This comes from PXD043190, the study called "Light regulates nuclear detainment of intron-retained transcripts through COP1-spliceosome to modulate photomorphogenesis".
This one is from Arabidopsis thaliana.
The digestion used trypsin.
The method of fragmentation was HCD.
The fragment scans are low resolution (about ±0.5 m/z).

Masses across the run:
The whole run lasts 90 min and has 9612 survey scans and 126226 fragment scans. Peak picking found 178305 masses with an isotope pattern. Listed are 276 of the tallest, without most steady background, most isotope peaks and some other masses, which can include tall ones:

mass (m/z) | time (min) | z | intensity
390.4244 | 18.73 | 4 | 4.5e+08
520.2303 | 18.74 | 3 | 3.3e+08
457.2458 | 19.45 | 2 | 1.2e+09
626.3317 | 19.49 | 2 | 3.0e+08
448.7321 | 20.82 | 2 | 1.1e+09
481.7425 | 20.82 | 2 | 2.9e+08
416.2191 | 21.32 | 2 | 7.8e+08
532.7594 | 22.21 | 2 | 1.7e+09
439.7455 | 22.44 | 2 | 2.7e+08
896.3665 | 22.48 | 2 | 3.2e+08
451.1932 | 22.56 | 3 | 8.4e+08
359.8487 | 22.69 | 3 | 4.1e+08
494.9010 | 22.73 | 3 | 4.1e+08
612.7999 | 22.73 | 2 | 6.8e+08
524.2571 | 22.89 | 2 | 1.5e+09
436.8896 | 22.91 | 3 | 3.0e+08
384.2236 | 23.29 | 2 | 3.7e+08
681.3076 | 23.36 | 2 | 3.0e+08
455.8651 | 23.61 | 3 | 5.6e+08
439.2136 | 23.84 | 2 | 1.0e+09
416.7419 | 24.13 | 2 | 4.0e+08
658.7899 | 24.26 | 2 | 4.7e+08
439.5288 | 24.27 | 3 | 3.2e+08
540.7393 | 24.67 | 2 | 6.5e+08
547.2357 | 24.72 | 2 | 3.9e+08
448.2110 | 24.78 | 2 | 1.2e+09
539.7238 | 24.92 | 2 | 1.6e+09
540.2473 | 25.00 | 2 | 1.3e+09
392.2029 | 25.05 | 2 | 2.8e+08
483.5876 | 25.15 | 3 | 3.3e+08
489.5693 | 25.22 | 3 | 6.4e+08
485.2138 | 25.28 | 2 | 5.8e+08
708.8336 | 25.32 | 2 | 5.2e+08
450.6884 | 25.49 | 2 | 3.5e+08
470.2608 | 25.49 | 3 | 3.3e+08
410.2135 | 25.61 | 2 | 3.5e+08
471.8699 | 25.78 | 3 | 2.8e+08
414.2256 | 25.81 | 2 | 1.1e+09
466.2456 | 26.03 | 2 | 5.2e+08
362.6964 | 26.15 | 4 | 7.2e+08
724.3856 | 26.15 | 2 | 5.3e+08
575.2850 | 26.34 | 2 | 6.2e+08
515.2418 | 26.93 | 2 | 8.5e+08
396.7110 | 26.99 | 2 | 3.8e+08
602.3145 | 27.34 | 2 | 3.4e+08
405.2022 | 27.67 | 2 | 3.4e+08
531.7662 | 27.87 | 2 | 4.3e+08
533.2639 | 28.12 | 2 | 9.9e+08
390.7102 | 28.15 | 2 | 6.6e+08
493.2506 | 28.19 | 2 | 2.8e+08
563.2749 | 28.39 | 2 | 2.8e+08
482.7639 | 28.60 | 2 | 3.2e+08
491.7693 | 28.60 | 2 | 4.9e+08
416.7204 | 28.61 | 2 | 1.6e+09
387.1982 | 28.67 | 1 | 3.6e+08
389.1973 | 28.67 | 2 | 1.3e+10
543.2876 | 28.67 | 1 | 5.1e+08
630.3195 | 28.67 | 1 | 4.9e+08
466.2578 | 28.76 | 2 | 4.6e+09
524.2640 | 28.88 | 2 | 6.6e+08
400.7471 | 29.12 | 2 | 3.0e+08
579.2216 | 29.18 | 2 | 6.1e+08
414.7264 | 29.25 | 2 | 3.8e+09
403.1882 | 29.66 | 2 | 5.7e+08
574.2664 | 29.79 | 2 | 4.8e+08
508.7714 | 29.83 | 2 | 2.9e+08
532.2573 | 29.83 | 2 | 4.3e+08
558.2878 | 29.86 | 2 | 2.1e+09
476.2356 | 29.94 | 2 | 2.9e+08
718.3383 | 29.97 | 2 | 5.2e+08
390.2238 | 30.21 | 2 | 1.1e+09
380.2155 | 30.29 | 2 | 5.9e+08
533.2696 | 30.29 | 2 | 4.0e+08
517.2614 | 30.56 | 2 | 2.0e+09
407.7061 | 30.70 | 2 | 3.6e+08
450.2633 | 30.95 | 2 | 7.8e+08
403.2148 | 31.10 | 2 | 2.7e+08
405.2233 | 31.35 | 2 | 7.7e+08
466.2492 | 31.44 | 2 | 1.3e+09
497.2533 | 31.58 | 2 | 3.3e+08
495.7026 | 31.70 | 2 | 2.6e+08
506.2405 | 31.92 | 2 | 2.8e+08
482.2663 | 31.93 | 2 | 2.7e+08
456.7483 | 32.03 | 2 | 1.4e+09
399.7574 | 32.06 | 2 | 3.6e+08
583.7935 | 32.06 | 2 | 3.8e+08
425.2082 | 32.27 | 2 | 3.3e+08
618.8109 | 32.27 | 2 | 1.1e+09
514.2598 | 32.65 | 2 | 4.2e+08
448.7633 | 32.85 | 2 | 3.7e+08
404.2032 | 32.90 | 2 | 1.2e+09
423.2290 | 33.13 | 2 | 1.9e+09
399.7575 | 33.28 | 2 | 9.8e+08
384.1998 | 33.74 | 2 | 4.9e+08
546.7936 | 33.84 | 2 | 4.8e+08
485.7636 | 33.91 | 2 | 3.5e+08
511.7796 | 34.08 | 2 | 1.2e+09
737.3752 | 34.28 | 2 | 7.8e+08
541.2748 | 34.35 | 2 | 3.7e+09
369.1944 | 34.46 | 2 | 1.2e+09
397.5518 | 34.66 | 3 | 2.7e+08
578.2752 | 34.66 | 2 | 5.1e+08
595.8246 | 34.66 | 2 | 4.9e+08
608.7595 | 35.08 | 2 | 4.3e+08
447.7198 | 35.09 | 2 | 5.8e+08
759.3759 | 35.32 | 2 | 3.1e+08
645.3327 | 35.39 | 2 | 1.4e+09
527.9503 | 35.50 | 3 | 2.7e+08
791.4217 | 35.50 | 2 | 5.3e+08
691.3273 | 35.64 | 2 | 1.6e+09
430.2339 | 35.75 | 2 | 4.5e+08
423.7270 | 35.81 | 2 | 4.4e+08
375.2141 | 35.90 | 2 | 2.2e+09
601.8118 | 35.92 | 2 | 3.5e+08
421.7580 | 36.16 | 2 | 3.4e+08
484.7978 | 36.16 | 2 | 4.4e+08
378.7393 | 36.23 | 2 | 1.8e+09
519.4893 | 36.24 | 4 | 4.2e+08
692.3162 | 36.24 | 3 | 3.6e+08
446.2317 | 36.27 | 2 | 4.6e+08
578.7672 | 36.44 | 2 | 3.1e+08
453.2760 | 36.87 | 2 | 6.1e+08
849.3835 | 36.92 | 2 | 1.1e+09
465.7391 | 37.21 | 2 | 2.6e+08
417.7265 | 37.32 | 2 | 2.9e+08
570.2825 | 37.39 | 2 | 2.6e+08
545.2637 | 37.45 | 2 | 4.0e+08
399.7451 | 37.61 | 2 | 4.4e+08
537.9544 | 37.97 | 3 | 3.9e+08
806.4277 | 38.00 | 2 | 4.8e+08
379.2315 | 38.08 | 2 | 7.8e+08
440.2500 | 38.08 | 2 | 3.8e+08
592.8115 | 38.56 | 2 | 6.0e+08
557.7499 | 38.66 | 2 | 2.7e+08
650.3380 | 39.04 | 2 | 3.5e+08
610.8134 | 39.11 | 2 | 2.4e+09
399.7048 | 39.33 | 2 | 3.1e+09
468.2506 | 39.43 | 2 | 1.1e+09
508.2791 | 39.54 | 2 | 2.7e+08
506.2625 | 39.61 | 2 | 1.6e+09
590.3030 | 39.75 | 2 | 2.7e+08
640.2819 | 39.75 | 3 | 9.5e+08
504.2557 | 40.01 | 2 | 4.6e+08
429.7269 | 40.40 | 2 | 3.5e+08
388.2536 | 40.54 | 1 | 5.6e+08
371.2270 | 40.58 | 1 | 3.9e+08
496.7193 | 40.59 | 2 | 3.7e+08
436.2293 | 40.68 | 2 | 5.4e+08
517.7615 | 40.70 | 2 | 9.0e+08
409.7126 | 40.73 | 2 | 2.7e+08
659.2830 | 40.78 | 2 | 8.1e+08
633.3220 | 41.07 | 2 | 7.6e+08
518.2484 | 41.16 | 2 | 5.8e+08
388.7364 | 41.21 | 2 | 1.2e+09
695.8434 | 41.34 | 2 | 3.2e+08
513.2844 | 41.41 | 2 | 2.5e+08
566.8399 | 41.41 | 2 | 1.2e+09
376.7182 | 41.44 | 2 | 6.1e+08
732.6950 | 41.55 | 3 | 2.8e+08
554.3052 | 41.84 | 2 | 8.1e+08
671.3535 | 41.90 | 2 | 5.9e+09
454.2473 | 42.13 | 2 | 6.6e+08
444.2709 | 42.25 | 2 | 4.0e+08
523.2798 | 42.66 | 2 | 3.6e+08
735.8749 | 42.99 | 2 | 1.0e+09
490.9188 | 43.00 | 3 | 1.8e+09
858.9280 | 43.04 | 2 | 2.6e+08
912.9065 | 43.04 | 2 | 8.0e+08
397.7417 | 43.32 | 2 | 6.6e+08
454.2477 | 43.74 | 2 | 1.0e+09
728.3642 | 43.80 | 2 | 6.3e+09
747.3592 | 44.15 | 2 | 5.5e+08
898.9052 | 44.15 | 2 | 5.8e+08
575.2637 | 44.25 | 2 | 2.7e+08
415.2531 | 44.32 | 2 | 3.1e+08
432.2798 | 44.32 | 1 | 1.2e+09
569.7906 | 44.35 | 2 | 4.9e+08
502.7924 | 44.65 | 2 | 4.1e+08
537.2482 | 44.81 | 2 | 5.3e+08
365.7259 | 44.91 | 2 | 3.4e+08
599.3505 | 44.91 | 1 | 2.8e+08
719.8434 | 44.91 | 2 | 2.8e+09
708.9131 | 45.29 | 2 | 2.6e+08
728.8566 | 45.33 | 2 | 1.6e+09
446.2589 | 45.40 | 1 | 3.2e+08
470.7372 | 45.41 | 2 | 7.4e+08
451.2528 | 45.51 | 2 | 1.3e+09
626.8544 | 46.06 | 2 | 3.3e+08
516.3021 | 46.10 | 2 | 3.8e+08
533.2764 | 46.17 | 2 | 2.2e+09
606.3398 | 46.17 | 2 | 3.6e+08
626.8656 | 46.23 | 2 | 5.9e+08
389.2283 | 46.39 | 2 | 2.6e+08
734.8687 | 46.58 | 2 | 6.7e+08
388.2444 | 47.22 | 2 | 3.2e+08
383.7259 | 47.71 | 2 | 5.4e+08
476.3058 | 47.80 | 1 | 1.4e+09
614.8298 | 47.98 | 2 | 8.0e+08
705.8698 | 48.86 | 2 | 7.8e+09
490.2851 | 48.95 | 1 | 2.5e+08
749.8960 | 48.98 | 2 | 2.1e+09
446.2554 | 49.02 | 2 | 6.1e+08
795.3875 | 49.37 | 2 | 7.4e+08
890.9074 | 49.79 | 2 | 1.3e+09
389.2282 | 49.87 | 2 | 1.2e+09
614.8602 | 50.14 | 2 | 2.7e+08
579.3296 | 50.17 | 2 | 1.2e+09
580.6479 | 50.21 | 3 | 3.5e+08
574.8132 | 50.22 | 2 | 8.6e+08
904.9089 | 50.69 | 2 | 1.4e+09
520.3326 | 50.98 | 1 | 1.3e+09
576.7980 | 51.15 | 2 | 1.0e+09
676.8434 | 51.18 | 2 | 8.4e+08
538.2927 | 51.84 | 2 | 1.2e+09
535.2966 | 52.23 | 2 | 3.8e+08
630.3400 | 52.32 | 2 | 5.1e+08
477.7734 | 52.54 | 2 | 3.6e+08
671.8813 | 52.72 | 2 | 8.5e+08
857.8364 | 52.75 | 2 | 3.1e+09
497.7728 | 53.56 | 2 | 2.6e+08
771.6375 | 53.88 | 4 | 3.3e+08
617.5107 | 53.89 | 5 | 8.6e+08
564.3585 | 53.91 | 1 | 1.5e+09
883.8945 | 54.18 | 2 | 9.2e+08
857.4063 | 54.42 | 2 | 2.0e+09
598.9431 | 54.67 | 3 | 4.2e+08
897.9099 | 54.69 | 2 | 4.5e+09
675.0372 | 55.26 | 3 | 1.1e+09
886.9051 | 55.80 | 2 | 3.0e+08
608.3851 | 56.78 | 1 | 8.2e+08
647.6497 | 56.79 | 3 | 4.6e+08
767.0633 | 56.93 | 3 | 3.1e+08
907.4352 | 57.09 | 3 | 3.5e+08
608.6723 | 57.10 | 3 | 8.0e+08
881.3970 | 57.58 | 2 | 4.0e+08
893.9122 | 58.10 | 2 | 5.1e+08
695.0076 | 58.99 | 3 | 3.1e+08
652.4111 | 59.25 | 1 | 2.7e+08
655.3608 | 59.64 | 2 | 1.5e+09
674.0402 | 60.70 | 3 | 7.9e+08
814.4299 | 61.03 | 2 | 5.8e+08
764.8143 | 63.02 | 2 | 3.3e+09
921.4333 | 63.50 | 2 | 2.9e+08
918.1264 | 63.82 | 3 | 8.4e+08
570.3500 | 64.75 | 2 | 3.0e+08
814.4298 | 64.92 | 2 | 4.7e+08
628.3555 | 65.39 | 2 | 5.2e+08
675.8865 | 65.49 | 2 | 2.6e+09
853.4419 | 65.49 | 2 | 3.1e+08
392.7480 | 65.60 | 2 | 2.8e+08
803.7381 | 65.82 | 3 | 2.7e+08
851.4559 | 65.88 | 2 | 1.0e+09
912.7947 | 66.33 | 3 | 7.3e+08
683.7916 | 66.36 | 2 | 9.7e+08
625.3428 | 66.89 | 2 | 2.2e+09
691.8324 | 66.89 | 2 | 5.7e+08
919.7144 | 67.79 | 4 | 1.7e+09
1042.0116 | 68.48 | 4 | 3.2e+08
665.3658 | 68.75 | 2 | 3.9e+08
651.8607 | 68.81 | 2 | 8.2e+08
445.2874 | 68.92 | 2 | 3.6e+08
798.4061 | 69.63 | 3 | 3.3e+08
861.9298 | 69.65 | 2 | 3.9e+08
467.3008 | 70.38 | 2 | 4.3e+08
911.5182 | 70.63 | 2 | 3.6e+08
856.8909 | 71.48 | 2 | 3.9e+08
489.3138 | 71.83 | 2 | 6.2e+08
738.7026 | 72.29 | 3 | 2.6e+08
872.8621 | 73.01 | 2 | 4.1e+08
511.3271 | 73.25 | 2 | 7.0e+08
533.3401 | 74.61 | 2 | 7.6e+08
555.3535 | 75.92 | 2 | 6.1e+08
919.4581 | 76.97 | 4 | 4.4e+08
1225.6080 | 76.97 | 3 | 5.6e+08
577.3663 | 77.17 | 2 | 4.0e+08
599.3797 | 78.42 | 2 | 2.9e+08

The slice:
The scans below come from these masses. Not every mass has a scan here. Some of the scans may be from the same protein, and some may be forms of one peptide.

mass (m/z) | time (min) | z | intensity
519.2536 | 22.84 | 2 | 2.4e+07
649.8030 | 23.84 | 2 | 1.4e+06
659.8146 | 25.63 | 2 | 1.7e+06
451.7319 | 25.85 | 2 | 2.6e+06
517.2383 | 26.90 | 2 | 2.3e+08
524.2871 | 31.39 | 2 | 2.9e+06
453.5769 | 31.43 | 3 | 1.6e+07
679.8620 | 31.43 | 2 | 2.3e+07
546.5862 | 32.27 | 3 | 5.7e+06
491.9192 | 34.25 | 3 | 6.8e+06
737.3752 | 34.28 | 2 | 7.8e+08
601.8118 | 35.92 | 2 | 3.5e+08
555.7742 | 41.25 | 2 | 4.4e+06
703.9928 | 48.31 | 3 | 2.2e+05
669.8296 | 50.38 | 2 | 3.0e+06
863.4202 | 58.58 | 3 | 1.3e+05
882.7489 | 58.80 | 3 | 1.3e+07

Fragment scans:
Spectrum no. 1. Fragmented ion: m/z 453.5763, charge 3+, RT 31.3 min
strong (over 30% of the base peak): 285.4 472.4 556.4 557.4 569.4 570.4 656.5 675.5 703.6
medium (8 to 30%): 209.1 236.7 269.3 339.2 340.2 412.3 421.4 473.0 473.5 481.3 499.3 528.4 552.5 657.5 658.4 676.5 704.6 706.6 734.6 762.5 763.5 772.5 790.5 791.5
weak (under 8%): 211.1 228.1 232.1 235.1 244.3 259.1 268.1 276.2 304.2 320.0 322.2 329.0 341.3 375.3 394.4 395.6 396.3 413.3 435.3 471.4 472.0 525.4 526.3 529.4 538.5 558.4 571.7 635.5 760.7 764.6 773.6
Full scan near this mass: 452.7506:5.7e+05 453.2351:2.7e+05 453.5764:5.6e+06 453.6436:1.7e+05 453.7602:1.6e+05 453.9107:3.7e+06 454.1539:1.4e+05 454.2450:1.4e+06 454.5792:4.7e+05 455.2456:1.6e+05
Best candidate: RAPSSGFSPPVTR [99%]
From: ATP-dependent RNA helicase DEAH11, chloroplastic (At4g01020, P0CE10)
Fragment assignments: 236.7 (y4²⁺) | 276.2 (y2) | 285.4 (y5²⁺) | 375.3 (y3) | 394.4 (b4-H2O) | 412.3 (b4) | 472.4 (y4) | 481.3 (b5-H2O) | 499.3 (b5) | 552.5 (y5-NH3) | 556.4 (b6) | 557.4 (b6 13C) | 569.4 (y5) | 570.4 (y5 13C) | 656.5 (y6) | 657.5 (y6 13C) | 703.6 (b7) | 704.6 (b7 13C) | 772.5 (b8-H2O) | 773.6 (b8-H2O 13C) | 790.5 (b8) | 791.5 (b8 13C)

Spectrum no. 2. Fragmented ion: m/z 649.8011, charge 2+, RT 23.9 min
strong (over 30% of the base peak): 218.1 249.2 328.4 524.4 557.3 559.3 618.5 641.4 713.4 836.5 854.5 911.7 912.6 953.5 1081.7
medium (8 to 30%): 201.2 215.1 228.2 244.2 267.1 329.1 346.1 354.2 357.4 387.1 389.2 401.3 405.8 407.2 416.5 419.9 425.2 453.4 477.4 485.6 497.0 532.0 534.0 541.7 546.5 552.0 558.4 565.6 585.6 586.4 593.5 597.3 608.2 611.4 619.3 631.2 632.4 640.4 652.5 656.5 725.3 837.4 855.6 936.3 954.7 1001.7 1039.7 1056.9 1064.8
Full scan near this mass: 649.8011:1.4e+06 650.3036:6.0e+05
Best candidate: EHSAVSNEVQAQ [99%]
From: Elongation factor G-1, mitochondrial (MEFG1, Q9C641) (or a close relative)
Fragment assignments: 201.2 (y2-NH3) | 218.1 (y2) | 249.2 (b2-H2O) | 267.1 (b2) | 328.4 (y3-H2O) | 354.2 (b3) | 407.2 (b4-H2O) | 425.2 (b4) | 524.4 (b5) | 585.6 (y11²⁺) | 593.5 (b6-H2O) | 611.4 (b6) | 725.3 (b7) | 836.5 (b8-H2O) | 854.5 (b8) | 855.6 (b8 13C) | 953.5 (b9) | 954.7 (b9 13C) | 1081.7 (b10)

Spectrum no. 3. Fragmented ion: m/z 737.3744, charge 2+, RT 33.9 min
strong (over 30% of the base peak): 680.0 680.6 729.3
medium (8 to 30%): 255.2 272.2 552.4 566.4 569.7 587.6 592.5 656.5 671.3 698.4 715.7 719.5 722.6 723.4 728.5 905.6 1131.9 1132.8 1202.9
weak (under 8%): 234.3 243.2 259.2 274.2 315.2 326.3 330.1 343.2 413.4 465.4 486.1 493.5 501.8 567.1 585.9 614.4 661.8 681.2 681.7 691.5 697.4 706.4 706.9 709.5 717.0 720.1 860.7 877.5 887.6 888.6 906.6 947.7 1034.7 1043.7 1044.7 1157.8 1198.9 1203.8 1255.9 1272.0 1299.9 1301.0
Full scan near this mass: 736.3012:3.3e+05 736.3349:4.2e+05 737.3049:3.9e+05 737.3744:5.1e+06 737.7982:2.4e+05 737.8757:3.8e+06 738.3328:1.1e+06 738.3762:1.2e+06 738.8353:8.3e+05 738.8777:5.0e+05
Compared with scan 1, this peptide measures about 115.03 Da heavier. Recurring here: scan 1's y5 and y6. Moved by the same mass: that scan's b5 to 614.4 (b6 here), b8 to 905.6 (b9 here).
Best candidate: DRAPSSGFSPPVTR [99%]
From: ATP-dependent RNA helicase DEAH11, chloroplastic (At4g01020, P0CE10)
Fragment assignments: 255.2 (b2-NH3) | 272.2 (b2) | 315.2 (a3) | 326.3 (b3-NH3) | 343.2 (b3) | 552.4 (y5-NH3) | 566.4 (y11²⁺) | 569.7 (y5) | 614.4 (b6) | 656.5 (y6) | 671.3 (y13-H2O²⁺ or b7) | 680.0 (y13²⁺) | 728.5 (precursor-H2O²⁺) | 860.7 (y8) | 887.6 (b9-H2O) | 905.6 (b9) | 906.6 (b9 13C) | 947.7 (y9) | 1034.7 (y10) | 1131.9 (y11) | 1132.8 (y11 13C) | 1198.9 (b12) | 1202.9 (y12) | 1203.8 (y12 13C) | 1299.9 (b13) | 1301.0 (b13 13C)

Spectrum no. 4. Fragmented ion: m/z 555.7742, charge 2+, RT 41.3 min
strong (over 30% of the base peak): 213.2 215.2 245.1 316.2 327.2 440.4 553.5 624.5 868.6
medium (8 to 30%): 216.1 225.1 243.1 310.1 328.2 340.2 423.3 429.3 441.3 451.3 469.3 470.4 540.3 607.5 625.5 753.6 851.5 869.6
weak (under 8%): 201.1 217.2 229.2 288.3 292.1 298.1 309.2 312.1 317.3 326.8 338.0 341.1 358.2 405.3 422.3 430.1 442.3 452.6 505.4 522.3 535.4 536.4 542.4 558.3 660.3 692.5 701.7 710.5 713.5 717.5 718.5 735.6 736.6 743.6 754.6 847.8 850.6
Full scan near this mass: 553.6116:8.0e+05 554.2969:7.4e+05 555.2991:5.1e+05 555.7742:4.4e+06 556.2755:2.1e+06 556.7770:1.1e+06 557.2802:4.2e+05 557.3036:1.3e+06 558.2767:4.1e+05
Best candidate: EIDEALINGH [99%]
From: Porphobilinogen deaminase, chloroplastic (HEMC, Q43316)
Fragment assignments: 213.2 (y2) | 215.2 (a2) | 225.1 (b2-H2O) | 243.1 (b2) | 309.2 (y3-H2O) | 310.1 (y3-NH3) | 327.2 (y3) | 340.2 (b3-H2O) | 358.2 (b3) | 422.3 (y4-H2O) | 423.3 (y4-NH3) | 440.4 (y4) | 469.3 (b4-H2O) | 470.4 (b4-H2O 13C) | 535.4 (y5-H2O) | 536.4 (y5-NH3) | 540.3 (b5-H2O) | 553.5 (y5) | 558.3 (b5) | 607.5 (y6-NH3) | 624.5 (y6) | 625.5 (y6 13C) | 735.6 (y7-H2O) | 753.6 (y7) | 754.6 (y7 13C) | 850.6 (y8-H2O) | 851.5 (y8-NH3) | 868.6 (y8) | 869.6 (y8 13C)

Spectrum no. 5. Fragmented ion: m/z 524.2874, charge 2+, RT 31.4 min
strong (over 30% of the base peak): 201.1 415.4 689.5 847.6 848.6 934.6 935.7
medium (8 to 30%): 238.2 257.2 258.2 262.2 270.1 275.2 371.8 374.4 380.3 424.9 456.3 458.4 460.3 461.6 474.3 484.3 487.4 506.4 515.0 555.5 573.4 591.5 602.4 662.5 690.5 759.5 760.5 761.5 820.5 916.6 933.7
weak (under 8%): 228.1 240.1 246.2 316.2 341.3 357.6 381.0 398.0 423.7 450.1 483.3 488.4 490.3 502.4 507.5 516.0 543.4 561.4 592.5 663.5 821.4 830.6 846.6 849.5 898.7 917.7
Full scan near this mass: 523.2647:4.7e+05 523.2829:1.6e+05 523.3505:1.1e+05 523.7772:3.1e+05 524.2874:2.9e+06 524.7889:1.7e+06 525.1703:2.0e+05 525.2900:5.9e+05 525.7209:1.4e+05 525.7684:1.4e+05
Best candidate: ISSASDLVQK [99%]
From: N-terminal acetyltransferase B complex auxiliary subunit NAA25 (NAA25, F4KEY9)
Fragment assignments: 201.1 (b2) | 257.2 (y2-H2O) | 258.2 (y2-NH3) | 270.1 (b3-H2O) | 275.2 (y2) | 341.3 (b4-H2O) | 374.4 (y3) | 381.0 (y7²⁺) | 415.4 (y8-H2O²⁺) | 487.4 (y4) | 543.4 (b6-H2O) | 561.4 (b6) | 602.4 (y5) | 689.5 (y6) | 690.5 (y6 13C) | 760.5 (y7) | 761.5 (y7 13C) | 830.6 (y8-NH3) | 847.6 (y8) | 848.6 (y8 13C) | 916.6 (y9-H2O) | 934.6 (y9) | 935.7 (y9 13C)

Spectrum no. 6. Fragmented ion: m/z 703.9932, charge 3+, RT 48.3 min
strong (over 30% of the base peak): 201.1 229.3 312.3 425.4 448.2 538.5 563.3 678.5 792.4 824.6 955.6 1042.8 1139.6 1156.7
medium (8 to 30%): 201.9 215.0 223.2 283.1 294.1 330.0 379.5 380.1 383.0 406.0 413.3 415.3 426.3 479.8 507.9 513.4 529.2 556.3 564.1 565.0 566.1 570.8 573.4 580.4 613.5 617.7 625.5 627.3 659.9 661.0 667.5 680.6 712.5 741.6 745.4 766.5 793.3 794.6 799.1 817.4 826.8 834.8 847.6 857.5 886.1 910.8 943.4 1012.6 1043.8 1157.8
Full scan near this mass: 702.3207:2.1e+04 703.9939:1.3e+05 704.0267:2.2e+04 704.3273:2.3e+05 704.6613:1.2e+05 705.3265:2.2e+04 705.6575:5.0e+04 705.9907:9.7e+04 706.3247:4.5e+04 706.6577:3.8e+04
Best candidate: EVTLLGQNVNSYNDDSADR [99%]
From: CDK5RAP1-like protein (At4g36390, Q8H0V1)
Fragment assignments: 229.3 (b2) | 312.3 (b3-H2O) | 425.4 (b4-H2O) | 448.2 (y4) | 538.5 (b5-H2O) | 563.3 (y5) | 613.5 (b6) | 659.9 (b12²⁺) | 678.5 (y6) | 741.6 (b7) | 792.4 (y7) | 793.3 (y7 13C) | 834.8 (y15²⁺) | 955.6 (y8) | 1042.8 (y9) | 1043.8 (y9 13C) | 1156.7 (y10) | 1157.8 (y10 13C)

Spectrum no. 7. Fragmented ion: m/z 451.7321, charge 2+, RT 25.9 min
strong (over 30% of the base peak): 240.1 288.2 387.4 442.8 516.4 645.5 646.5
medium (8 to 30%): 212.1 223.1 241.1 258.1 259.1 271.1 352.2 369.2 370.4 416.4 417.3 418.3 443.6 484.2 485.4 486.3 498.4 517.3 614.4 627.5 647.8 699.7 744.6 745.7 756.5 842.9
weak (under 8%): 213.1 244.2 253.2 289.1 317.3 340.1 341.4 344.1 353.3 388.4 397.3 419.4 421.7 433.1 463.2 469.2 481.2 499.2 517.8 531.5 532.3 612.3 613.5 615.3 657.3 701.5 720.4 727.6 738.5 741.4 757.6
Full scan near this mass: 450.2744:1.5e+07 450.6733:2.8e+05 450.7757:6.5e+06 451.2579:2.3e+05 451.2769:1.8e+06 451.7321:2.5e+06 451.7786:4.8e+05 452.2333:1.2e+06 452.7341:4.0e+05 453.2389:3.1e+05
Best candidate: EQEEVLR [45%]
From: hypothetical protein (At1g27090, A0A178W3A8), if the peptide is right
Fragment assignments: 240.1 (b2-H2O) | 258.1 (b2) | 259.1 (y4²⁺) | 288.2 (y2) | 369.2 (b3-H2O) | 387.4 (y3 or b3) | 442.8 (precursor-H2O²⁺) | 498.4 (b4-H2O or y4-H2O) | 516.4 (y4) | 517.3 (y4 13C) | 627.5 (y5-H2O) | 645.5 (y5) | 646.5 (y5 13C) | 756.5 (y6-NH3) | 757.6 (y6-NH3 13C)

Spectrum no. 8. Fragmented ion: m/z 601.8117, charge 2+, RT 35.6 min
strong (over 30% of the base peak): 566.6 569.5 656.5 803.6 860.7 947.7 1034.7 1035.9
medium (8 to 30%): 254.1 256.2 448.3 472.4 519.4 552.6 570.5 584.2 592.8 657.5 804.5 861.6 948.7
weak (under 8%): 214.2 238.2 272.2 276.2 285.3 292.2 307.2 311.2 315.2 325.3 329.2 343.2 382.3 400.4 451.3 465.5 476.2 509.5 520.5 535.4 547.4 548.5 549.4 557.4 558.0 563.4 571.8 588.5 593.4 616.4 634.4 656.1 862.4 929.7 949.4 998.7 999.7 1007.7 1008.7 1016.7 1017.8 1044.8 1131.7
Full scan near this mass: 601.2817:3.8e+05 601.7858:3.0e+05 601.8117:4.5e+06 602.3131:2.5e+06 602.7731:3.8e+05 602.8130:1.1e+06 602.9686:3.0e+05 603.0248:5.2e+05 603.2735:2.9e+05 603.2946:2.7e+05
Against scan 1, this peptide measures about 156.10 Da lighter. The peaks in common include that scan's y2, y4, y5 and y6. Shifted by that mass: scan 1's b4 to 256.2 (b3 here), b5 to 343.2 (b4 here), b6 to 400.4 (b5 here), b7 to 547.4 (b6 here), b8 to 634.4 (b7 here).
Best candidate: APSSGFSPPVTR [99%]
From: ATP-dependent RNA helicase DEAH11, chloroplastic (At4g01020, P0CE10)
Fragment assignments: 256.2 (b3) | 276.2 (y2) | 325.3 (b4-H2O) | 343.2 (b4) | 382.3 (b5-H2O) | 400.4 (b5) | 472.4 (y4) | 519.4 (a6) | 547.4 (b6) | 552.6 (y5-NH3) | 566.6 (y11²⁺) | 569.5 (y5) | 570.5 (y5 13C) | 592.8 (precursor-H2O²⁺) | 616.4 (b7-H2O) | 634.4 (b7) | 656.5 (y6) | 657.5 (y6 13C) | 803.6 (y7) | 804.5 (y7 13C) | 860.7 (y8) | 861.6 (y8 13C) | 929.7 (y9-H2O) | 947.7 (y9) | 948.7 (y9 13C) | 1016.7 (y10-H2O) | 1017.8 (y10-H2O 13C) | 1034.7 (y10) | 1035.9 (y10 13C) | 1131.7 (y11)

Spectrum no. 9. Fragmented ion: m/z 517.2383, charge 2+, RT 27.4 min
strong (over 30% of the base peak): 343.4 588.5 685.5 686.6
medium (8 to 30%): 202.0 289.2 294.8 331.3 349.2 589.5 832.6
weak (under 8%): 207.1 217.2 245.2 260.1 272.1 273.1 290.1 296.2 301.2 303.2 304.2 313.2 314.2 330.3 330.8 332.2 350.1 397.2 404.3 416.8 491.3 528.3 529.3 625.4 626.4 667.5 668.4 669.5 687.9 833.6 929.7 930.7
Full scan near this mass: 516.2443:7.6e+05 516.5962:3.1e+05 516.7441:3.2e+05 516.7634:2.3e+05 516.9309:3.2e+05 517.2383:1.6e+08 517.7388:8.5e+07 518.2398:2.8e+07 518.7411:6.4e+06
Best candidate: NSFPPSDGGR [99%]
From: ATP-dependent RNA helicase DEAH11, chloroplastic (At4g01020, P0CE10) (or a close relative)
Fragment assignments: 202.0 (b2) | 272.1 (y3-NH3) | 289.2 (y3) | 294.8 (y6²⁺) | 331.3 (b3-H2O) | 343.4 (y7²⁺) | 349.2 (b3) | 350.1 (b3 13C) | 404.3 (y4) | 416.8 (y8²⁺) | 491.3 (y5) | 588.5 (y6) | 589.5 (y6 13C) | 667.5 (y7-H2O) | 685.5 (y7) | 686.6 (y7 13C) | 832.6 (y8) | 833.6 (y8 13C)

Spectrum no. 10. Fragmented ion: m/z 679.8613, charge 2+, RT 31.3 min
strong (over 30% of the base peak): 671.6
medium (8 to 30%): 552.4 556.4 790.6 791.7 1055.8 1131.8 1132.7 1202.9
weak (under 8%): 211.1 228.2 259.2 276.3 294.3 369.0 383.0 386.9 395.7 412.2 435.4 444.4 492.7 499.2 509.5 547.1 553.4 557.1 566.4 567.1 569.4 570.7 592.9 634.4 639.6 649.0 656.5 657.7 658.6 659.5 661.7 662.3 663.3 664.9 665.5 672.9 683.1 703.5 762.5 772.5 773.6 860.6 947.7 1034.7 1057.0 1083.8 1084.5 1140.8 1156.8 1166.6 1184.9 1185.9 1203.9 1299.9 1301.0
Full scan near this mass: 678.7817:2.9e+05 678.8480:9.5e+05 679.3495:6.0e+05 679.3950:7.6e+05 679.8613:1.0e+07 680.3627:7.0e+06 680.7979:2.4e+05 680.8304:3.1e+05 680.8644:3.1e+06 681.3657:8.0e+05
The same neutral mass as scan 1, at another charge and at about the same time. Recurring here: that scan's b4, b6, b7, b8, y2, y5 and y6.
Best candidate: RAPSSGFSPPVTR [99%]
From: ATP-dependent RNA helicase DEAH11, chloroplastic (At4g01020, P0CE10)
Fragment assignments: 228.2 (b2) | 259.2 (y2-NH3) | 276.3 (y2) | 412.2 (b4) | 552.4 (y5-NH3) | 553.4 (y5-NH3 13C) | 556.4 (b6) | 569.4 (y5) | 656.5 (y6) | 703.5 (b7) | 772.5 (b8-H2O) | 790.6 (b8) | 791.7 (b8 13C) | 860.6 (y8) | 947.7 (y9) | 1034.7 (y10) | 1055.8 (a11) | 1083.8 (b11) | 1131.8 (y11) | 1132.7 (y11 13C) | 1166.6 (b12-H2O) | 1202.9 (y12) | 1203.9 (y12 13C)

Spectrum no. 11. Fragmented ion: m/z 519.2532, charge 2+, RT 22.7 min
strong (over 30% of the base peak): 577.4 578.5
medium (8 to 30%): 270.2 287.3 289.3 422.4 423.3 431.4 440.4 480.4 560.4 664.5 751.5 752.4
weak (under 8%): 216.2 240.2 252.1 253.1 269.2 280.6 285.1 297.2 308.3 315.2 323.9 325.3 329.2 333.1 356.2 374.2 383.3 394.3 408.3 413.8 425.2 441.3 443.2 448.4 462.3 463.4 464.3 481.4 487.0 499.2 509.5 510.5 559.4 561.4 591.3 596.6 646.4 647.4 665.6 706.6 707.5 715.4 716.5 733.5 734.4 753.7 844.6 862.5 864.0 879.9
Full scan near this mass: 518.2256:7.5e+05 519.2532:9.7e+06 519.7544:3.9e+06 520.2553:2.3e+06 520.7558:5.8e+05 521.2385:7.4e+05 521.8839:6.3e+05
Best candidate: SAQSSPPLNH [99%]
From: ATP-dependent RNA helicase DEAH11, chloroplastic (At4g01020, P0CE10) (or a close relative)
Fragment assignments: 269.2 (b3-H2O) | 270.2 (y2 or b3-NH3) | 287.3 (b3) | 289.3 (y5²⁺) | 356.2 (b4-H2O) | 374.2 (b4) | 383.3 (y3) | 431.4 (y8-H2O²⁺) | 440.4 (y8²⁺) | 443.2 (b5-H2O) | 463.4 (y4-NH3) | 480.4 (y4) | 481.4 (y4 13C) | 560.4 (y5-NH3) | 577.4 (y5) | 578.5 (y5 13C) | 646.4 (y6-H2O) | 664.5 (y6) | 665.6 (y6 13C) | 733.5 (y7-H2O) | 734.4 (y7-NH3) | 751.5 (y7) | 752.4 (y7 13C) | 862.5 (y8-NH3)

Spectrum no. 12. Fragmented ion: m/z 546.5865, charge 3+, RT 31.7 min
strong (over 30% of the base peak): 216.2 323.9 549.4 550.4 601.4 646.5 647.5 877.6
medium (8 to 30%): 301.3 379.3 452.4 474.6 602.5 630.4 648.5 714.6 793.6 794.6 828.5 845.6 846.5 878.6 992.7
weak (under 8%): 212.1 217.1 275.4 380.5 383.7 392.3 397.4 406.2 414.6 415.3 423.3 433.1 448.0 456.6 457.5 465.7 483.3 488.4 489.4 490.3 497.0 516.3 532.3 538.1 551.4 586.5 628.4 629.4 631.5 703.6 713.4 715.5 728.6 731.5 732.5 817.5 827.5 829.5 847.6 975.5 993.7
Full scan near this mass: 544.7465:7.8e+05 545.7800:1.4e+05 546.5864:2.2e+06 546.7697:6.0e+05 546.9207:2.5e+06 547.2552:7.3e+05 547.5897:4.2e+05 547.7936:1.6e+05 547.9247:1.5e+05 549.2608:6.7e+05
Best candidate: SQYHNTNFPPNYR [99%]
From: ATP-dependent RNA helicase DEAH11, chloroplastic (At4g01020, P0CE10)
Fragment assignments: 216.2 (b2) | 323.9 (y5²⁺) | 379.3 (b3) | 397.4 (y6²⁺) | 423.3 (b7²⁺) | 452.4 (y3) | 497.0 (b8²⁺) | 516.3 (b4) | 549.4 (y4) | 550.4 (y4 13C) | 629.4 (y5-NH3) | 630.4 (b5 or y10²⁺) | 646.5 (y5) | 647.5 (y5 13C) | 731.5 (b6) | 793.6 (y6) | 827.5 (b7-H2O) | 828.5 (b7-NH3) | 845.6 (b7) | 846.5 (b7 13C) | 975.5 (b8-NH3) | 992.7 (b8) | 993.7 (b8 13C)

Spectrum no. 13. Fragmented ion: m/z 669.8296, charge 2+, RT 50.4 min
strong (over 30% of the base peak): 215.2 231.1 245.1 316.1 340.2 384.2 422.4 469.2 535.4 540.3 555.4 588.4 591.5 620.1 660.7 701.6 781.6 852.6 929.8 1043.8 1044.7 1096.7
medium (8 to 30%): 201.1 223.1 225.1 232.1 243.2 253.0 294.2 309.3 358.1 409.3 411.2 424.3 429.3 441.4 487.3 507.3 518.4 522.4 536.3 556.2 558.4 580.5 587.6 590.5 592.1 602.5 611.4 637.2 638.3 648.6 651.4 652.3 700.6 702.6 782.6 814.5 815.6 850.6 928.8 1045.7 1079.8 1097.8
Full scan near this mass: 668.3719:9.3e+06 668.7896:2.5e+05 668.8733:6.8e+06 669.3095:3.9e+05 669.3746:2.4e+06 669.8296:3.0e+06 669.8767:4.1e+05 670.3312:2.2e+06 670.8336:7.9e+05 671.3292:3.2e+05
Compared with scan 4, this peptide measures about 228.11 Da heavier. The peaks in common include scan 4's b2 and b5. Shifted by that mass: scan 4's y2 to 441.4 (y4 here), y3 to 555.4 (y5 here), y5 to 781.6 (y7 here), y6 to 852.6 (y8 here), y8 to 1096.7 (y10 here).
Best candidate: EIDEALINGHID [99%]
From: Porphobilinogen deaminase, chloroplastic (HEMC, Q43316)
Fragment assignments: 215.2 (a2) | 243.2 (b2) | 340.2 (b3-H2O) | 384.2 (y3) | 441.4 (y4) | 487.3 (b4) | 540.3 (b5-H2O) | 555.4 (y5) | 556.2 (y5 13C) | 558.4 (b5) | 651.4 (y6-NH3) | 660.7 (precursor-H2O²⁺) | 781.6 (y7) | 782.6 (y7 13C) | 852.6 (y8) | 1096.7 (y10) | 1097.8 (y10 13C)

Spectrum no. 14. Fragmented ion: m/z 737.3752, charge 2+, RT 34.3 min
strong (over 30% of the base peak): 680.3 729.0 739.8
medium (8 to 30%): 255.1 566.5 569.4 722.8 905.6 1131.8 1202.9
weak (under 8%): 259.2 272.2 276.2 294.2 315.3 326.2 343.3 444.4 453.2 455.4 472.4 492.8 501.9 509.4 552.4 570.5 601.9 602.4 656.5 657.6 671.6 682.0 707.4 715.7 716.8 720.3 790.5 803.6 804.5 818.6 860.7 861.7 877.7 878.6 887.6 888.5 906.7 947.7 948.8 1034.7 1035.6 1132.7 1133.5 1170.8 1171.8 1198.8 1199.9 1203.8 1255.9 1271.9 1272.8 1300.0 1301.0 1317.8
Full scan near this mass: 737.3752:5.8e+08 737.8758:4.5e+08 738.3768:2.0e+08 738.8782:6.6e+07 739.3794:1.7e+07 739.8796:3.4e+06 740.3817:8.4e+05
The same precursor as scan 3 and at about the same time. The peaks in common include that scan's y6, y8, y9, y10, y11, y11²⁺, y12 and y13²⁺.
Best candidate: DRAPSSGFSPPVTR [99%]
From: ATP-dependent RNA helicase DEAH11, chloroplastic (At4g01020, P0CE10)
Fragment assignments: 255.1 (b2-NH3) | 272.2 (b2) | 315.3 (a3) | 326.2 (b3-NH3) | 343.3 (b3) | 509.4 (b5-H2O) | 566.5 (y11²⁺) | 569.4 (y5) | 570.5 (y5 13C) | 656.5 (y6) | 657.6 (y6 13C) | 671.6 (b7) | 680.3 (y13²⁺) | 803.6 (y7) | 804.5 (y7 13C) | 818.6 (b8) | 860.7 (y8) | 861.7 (y8 13C) | 887.6 (b9-H2O) | 905.6 (b9) | 906.7 (b9 13C) | 947.7 (y9) | 948.8 (y9 13C) | 1034.7 (y10) | 1035.6 (y10 13C) | 1131.8 (y11) | 1132.7 (y11 13C) | 1170.8 (a12) | 1198.8 (b12) | 1199.9 (b12 13C) | 1202.9 (y12) | 1203.8 (y12 13C) | 1300.0 (b13) | 1301.0 (b13 13C)

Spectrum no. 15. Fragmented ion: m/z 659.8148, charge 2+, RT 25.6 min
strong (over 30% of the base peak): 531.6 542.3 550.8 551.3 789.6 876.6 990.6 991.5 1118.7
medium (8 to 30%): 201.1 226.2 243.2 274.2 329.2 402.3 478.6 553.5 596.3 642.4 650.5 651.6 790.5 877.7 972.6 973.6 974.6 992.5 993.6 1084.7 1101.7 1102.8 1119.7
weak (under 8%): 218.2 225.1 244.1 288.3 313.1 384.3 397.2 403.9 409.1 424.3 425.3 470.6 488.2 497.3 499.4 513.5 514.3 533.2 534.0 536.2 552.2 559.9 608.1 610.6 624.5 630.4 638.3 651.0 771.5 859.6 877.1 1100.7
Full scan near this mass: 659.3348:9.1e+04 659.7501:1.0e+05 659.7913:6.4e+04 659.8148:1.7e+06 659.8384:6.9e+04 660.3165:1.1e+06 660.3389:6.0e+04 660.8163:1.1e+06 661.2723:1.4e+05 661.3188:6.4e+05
Best candidate: SLQNSEEEQVR [99%]
From: Protein KINASE OF THE OUTER CHLOROPLAST MEMBRANE 1 (KOC1, Q8RWX4)
Fragment assignments: 201.1 (b2) | 274.2 (y2) | 329.2 (b3) | 384.3 (y3-H2O) | 402.3 (y3) | 531.6 (y4) | 559.9 (y9²⁺) | 642.4 (b6-NH3 or y5-H2O) | 651.0 (precursor-H2O²⁺) | 789.6 (y6) | 790.5 (y6 13C) | 859.6 (y7-NH3) | 876.6 (y7) | 972.6 (y8-H2O) | 973.6 (y8-NH3) | 974.6 (y8-NH3 13C) | 990.6 (y8) | 991.5 (y8 13C) | 1100.7 (y9-H2O) | 1101.7 (y9-NH3) | 1102.8 (y9-NH3 13C) | 1118.7 (y9) | 1119.7 (y9 13C)

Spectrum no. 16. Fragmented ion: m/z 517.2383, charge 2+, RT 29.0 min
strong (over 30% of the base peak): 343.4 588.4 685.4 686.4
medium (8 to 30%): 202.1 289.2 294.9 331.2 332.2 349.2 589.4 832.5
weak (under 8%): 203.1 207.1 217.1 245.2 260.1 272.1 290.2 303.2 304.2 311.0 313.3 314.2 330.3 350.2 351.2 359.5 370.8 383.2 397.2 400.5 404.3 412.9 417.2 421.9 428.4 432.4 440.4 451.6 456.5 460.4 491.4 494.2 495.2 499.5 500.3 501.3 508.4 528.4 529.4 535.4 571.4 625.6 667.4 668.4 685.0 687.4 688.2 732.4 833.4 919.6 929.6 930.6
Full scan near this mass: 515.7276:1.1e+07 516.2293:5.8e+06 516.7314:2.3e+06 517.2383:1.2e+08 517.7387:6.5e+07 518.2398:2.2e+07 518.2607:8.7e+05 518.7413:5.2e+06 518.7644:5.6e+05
Same precursor as scan 9, but 2 min later. Recurring here: scan 9's y3, y4, y5, y6, y6²⁺, y7, y7²⁺ and y8.
Best candidate: NSFPPSDGGR [99%]
From: ATP-dependent RNA helicase DEAH11, chloroplastic (At4g01020, P0CE10) (or a close relative)
Fragment assignments: 202.1 (b2) | 272.1 (y3-NH3) | 289.2 (y3) | 294.9 (y6²⁺) | 331.2 (b3-H2O) | 343.4 (y7²⁺) | 349.2 (b3) | 350.2 (b3 13C) | 404.3 (y4) | 491.4 (y5) | 508.4 (precursor-H2O²⁺) | 588.4 (y6) | 589.4 (y6 13C) | 667.4 (y7-H2O) | 668.4 (y7-NH3) | 685.4 (y7) | 686.4 (y7 13C) | 832.5 (y8) | 833.4 (y8 13C)

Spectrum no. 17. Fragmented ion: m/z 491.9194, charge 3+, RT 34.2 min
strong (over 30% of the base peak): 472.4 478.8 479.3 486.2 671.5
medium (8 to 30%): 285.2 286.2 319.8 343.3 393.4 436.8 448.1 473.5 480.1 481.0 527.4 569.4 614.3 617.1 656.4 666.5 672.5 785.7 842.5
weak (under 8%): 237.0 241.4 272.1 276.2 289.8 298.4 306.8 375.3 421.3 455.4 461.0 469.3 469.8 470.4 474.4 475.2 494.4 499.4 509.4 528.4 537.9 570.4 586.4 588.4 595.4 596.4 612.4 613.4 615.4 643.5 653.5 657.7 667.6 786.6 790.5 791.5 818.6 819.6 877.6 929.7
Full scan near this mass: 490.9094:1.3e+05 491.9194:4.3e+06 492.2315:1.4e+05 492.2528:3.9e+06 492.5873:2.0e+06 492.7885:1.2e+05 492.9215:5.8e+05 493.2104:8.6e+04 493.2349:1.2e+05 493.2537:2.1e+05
Same neutral mass as scan 14, at another charge and at about the same time. The peaks in common include that scan's b2, b3, b7, b8, y5 and y6.
Best candidate: DRAPSSGFSPPVTR [99%]
From: ATP-dependent RNA helicase DEAH11, chloroplastic (At4g01020, P0CE10)
Fragment assignments: 272.1 (b2) | 276.2 (y2) | 285.2 (y5²⁺) | 343.3 (b3) | 375.3 (y3) | 393.4 (y7-H2O²⁺) | 455.4 (y4-NH3) | 472.4 (y4) | 473.5 (y4 13C) | 486.2 (precursor-H2O³⁺) | 527.4 (b5) | 528.4 (b5 13C) | 569.4 (y5) | 570.4 (y5 13C) | 596.4 (b6-H2O) | 614.3 (b6) | 615.4 (b6 13C) | 656.4 (y6) | 671.5 (b7) | 672.5 (b7 13C) | 818.6 (b8) | 819.6 (b8 13C) | 842.5 (y8-H2O)

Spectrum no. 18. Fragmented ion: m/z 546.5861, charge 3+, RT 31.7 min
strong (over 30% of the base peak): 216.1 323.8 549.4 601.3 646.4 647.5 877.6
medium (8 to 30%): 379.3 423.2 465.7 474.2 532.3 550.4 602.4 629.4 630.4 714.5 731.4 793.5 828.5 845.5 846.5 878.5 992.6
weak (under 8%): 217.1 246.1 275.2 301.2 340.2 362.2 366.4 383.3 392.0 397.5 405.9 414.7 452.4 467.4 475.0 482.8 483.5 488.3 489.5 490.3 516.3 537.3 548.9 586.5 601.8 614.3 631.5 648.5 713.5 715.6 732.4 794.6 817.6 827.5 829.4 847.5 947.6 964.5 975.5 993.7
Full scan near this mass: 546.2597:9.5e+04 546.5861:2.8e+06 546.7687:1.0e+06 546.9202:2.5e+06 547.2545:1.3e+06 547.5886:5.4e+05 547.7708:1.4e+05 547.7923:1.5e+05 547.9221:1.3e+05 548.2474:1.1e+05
The same precursor as scan 12 and at about the same time. Recurring here: that scan's b7²⁺, b8, y3, y4, y5, y5²⁺, y6 and y6²⁺.
Best candidate: SQYHNTNFPPNYR [99%]
From: ATP-dependent RNA helicase DEAH11, chloroplastic (At4g01020, P0CE10)
Fragment assignments: 216.1 (b2) | 275.2 (y4²⁺) | 323.8 (y5²⁺) | 362.2 (b3-NH3) | 366.4 (b6²⁺) | 379.3 (b3) | 397.5 (y6²⁺) | 423.2 (b7²⁺) | 452.4 (y3) | 516.3 (b4) | 532.3 (y4-NH3) | 549.4 (y4) | 550.4 (y4 13C) | 629.4 (y5-NH3) | 630.4 (b5 or y10²⁺) | 646.4 (y5) | 647.5 (y5 13C) | 731.4 (b6) | 793.5 (y6) | 794.6 (y6 13C) | 827.5 (b7-H2O) | 845.5 (b7) | 846.5 (b7 13C) | 975.5 (b8-NH3) | 992.6 (b8) | 993.7 (b8 13C)

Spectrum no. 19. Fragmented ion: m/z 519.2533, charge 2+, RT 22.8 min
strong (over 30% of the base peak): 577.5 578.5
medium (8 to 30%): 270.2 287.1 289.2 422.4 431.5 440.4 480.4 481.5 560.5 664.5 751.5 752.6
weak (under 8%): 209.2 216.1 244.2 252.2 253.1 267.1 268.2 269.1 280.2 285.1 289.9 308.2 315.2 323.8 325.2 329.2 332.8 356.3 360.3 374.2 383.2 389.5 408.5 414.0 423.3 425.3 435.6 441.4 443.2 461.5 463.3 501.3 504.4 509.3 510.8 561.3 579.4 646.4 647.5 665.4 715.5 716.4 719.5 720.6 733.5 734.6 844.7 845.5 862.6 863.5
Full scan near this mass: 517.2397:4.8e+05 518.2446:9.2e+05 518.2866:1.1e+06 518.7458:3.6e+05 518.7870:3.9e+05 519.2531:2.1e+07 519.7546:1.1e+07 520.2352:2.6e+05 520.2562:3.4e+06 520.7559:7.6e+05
Same precursor as scan 11 and at about the same time. Shared peaks include that scan's b3, b4, y4, y5, y5²⁺, y6, y7 and y8²⁺.
Best candidate: SAQSSPPLNH [99%]
From: ATP-dependent RNA helicase DEAH11, chloroplastic (At4g01020, P0CE10) (or a close relative)
Fragment assignments: 270.2 (y2 or b3-NH3) | 287.1 (b3) | 289.2 (y5²⁺) | 356.3 (b4-H2O) | 374.2 (b4) | 431.5 (y8-H2O²⁺) | 440.4 (y8²⁺) | 443.2 (b5-H2O) | 461.5 (b5) | 463.3 (y4-NH3) | 480.4 (y4) | 481.5 (y4 13C) | 560.5 (y5-NH3) | 561.3 (y5-NH3 13C) | 577.5 (y5) | 578.5 (y5 13C) | 646.4 (y6-H2O) | 664.5 (y6) | 665.4 (y6 13C) | 733.5 (y7-H2O) | 751.5 (y7) | 752.6 (y7 13C) | 862.6 (y8-NH3) | 863.5 (y8-NH3 13C)

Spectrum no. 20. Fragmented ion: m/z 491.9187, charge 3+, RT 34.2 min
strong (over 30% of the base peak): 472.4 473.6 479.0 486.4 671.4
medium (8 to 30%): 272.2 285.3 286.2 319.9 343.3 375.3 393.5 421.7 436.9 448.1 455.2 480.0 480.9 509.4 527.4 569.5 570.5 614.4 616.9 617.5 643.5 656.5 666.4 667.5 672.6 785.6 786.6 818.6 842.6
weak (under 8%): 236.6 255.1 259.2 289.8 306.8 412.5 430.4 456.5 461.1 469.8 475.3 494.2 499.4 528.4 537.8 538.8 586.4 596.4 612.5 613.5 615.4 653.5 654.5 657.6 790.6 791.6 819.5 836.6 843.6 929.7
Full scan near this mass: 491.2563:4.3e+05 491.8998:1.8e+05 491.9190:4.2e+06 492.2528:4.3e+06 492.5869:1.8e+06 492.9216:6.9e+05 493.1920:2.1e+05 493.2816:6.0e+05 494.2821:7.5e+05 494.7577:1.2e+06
Same neutral mass as scan 3, at another charge and at about the same time. Shared peaks include that scan's b2, b3, b6, y5 and y6.
Best candidate: DRAPSSGFSPPVTR [99%]
From: ATP-dependent RNA helicase DEAH11, chloroplastic (At4g01020, P0CE10)
Fragment assignments: 272.2 (b2) | 285.3 (y5²⁺) | 343.3 (b3) | 375.3 (y3) | 393.5 (y7-H2O²⁺) | 472.4 (y4) | 486.4 (precursor-H2O³⁺) | 499.4 (a5) | 527.4 (b5) | 569.5 (y5) | 570.5 (y5 13C) | 586.4 (a6) | 596.4 (b6-H2O) | 614.4 (b6) | 615.4 (b6 13C) | 656.5 (y6) | 671.4 (b7) | 818.6 (b8) | 819.5 (b8 13C) | 842.6 (y8-H2O)

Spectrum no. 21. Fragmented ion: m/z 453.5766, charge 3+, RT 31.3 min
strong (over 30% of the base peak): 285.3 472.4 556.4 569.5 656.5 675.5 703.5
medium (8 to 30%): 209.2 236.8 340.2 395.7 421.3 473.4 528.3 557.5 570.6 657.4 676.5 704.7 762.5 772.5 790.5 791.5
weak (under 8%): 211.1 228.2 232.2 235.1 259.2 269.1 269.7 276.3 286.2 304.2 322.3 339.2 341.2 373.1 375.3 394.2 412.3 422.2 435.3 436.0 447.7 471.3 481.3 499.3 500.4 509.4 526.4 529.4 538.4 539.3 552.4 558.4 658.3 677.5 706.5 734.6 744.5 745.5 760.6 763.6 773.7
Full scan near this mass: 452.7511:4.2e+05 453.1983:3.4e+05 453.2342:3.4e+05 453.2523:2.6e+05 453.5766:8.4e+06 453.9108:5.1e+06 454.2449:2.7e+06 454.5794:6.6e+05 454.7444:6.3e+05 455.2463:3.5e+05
The same neutral mass as scan 10, at another charge and at about the same time. Recurring here: that scan's b2, b4, b6, b7, b8, y2, y5 and y6.
Best candidate: RAPSSGFSPPVTR [99%]
From: ATP-dependent RNA helicase DEAH11, chloroplastic (At4g01020, P0CE10)
Fragment assignments: 228.2 (b2) | 236.8 (y4²⁺) | 276.3 (y2) | 285.3 (y5²⁺) | 375.3 (y3) | 395.7 (b8²⁺) | 412.3 (b4) | 472.4 (y4) | 473.4 (y4 13C) | 481.3 (b5-H2O) | 499.3 (b5) | 538.4 (b6-H2O) | 552.4 (y5-NH3) | 556.4 (b6) | 557.5 (b6 13C) | 569.5 (y5) | 570.6 (y5 13C) | 656.5 (y6) | 657.4 (y6 13C) | 703.5 (b7) | 772.5 (b8-H2O) | 773.7 (b8-H2O 13C) | 790.5 (b8) | 791.5 (b8 13C)

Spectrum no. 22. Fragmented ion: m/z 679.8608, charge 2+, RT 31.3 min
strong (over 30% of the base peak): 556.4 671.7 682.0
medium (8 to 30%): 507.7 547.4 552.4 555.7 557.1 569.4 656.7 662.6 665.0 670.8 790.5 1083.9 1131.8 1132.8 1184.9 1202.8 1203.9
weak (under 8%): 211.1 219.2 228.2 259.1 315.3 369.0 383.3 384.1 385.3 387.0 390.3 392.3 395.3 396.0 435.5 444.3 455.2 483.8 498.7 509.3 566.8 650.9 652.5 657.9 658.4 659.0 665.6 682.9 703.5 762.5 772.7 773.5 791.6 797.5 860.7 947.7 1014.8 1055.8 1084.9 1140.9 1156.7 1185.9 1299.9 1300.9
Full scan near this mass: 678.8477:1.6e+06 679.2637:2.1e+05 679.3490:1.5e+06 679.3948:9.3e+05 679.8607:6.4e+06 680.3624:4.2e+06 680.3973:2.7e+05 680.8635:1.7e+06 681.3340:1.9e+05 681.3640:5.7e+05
Same neutral mass as scan 1, at another charge and at about the same time. Recurring here: that scan's b6, b7, b8, y5 and y6.
Best candidate: RAPSSGFSPPVTR [99%]
From: ATP-dependent RNA helicase DEAH11, chloroplastic (At4g01020, P0CE10)
Fragment assignments: 228.2 (b2) | 395.3 (b4-NH3) | 556.4 (b6) | 569.4 (y5) | 656.7 (y6) | 670.8 (precursor-H2O²⁺) | 703.5 (b7) | 772.7 (b8-H2O) | 790.5 (b8) | 791.6 (b8 13C) | 860.7 (y8) | 947.7 (y9) | 1055.8 (a11) | 1083.9 (b11) | 1084.9 (b11 13C) | 1131.8 (y11) | 1132.8 (y11 13C) | 1184.9 (b12) | 1202.8 (y12) | 1203.9 (y12 13C)

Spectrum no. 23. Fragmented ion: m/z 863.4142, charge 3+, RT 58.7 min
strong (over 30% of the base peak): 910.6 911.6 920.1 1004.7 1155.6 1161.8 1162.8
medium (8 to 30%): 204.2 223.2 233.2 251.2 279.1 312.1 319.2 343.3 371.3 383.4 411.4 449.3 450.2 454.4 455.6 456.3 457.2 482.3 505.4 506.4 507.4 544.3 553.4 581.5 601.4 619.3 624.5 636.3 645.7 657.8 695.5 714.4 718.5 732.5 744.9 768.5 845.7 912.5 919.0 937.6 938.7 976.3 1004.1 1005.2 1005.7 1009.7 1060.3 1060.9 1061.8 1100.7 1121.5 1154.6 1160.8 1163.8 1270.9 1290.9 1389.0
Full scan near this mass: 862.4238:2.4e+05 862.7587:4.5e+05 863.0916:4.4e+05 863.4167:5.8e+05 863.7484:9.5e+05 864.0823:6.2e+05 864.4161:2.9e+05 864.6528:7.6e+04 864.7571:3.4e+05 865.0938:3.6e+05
Best candidate: APVDVAAAAGNYTSYQVPVDVEASGH [99%]
From: hypothetical protein (At1g27090, A0A178W3A8)
Fragment assignments: 371.3 (y4) | 383.4 (b4) | 454.4 (a5) | 482.3 (b5) | 505.4 (y10²⁺) | 553.4 (b6) | 601.4 (b13²⁺) | 624.5 (b7) | 695.5 (b8) | 714.4 (y7) | 744.9 (y14²⁺) | 910.6 (y9) | 911.6 (y9 13C) | 937.6 (b11) | 1009.7 (y10) | 1100.7 (b12 or b22-H2O²⁺)

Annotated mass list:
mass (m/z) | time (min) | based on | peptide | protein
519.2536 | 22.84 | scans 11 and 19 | SAQSSPPLNH | At4g01020 (or a close relative)
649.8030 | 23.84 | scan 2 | EHSAVSNEVQAQ | MEFG1 (or a close relative)
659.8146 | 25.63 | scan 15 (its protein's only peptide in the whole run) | SLQNSEEEQVR | KOC1 (rests on one peptide)
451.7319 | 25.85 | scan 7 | EQEEVLR (only a guess) | hypothetical protein (A0A178W3A8), if the peptide is right
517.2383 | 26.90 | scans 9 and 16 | NSFPPSDGGR | At4g01020 (or a close relative)
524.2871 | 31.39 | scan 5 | ISSASDLVQK | NAA25
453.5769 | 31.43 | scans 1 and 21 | RAPSSGFSPPVTR | At4g01020
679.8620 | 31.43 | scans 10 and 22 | RAPSSGFSPPVTR | At4g01020
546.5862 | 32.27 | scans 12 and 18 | SQYHNTNFPPNYR | At4g01020
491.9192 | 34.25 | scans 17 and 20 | DRAPSSGFSPPVTR | At4g01020
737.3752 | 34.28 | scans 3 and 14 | DRAPSSGFSPPVTR | At4g01020
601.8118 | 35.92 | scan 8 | APSSGFSPPVTR | At4g01020
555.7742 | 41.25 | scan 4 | EIDEALINGH | HEMC
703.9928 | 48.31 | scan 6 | EVTLLGQNVNSYNDDSADR | At4g36390
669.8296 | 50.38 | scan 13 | EIDEALINGHID | HEMC
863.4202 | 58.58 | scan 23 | APVDVAAAAGNYTSYQVPVDVEASGH | hypothetical protein (A0A178W3A8)
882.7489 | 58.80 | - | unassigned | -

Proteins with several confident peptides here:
- Scans 1, 3, 8, 9, 10, 11, 12, 14, 16, 17, 18, 19, 20, 21 and 22: 6 peptides of ATP-dependent RNA helicase DEAH11, chloroplastic (At4g01020, P0CE10). These scans cover residues 3-12, 34-43, 52-64 and 66-79 of its 1787 residues. 2 of the peptides could also come from a close relative.
- Scans 4 and 13: 2 peptides of Porphobilinogen deaminase, chloroplastic (HEMC, Q43316). These scans cover residues 138-149 of its 382 residues.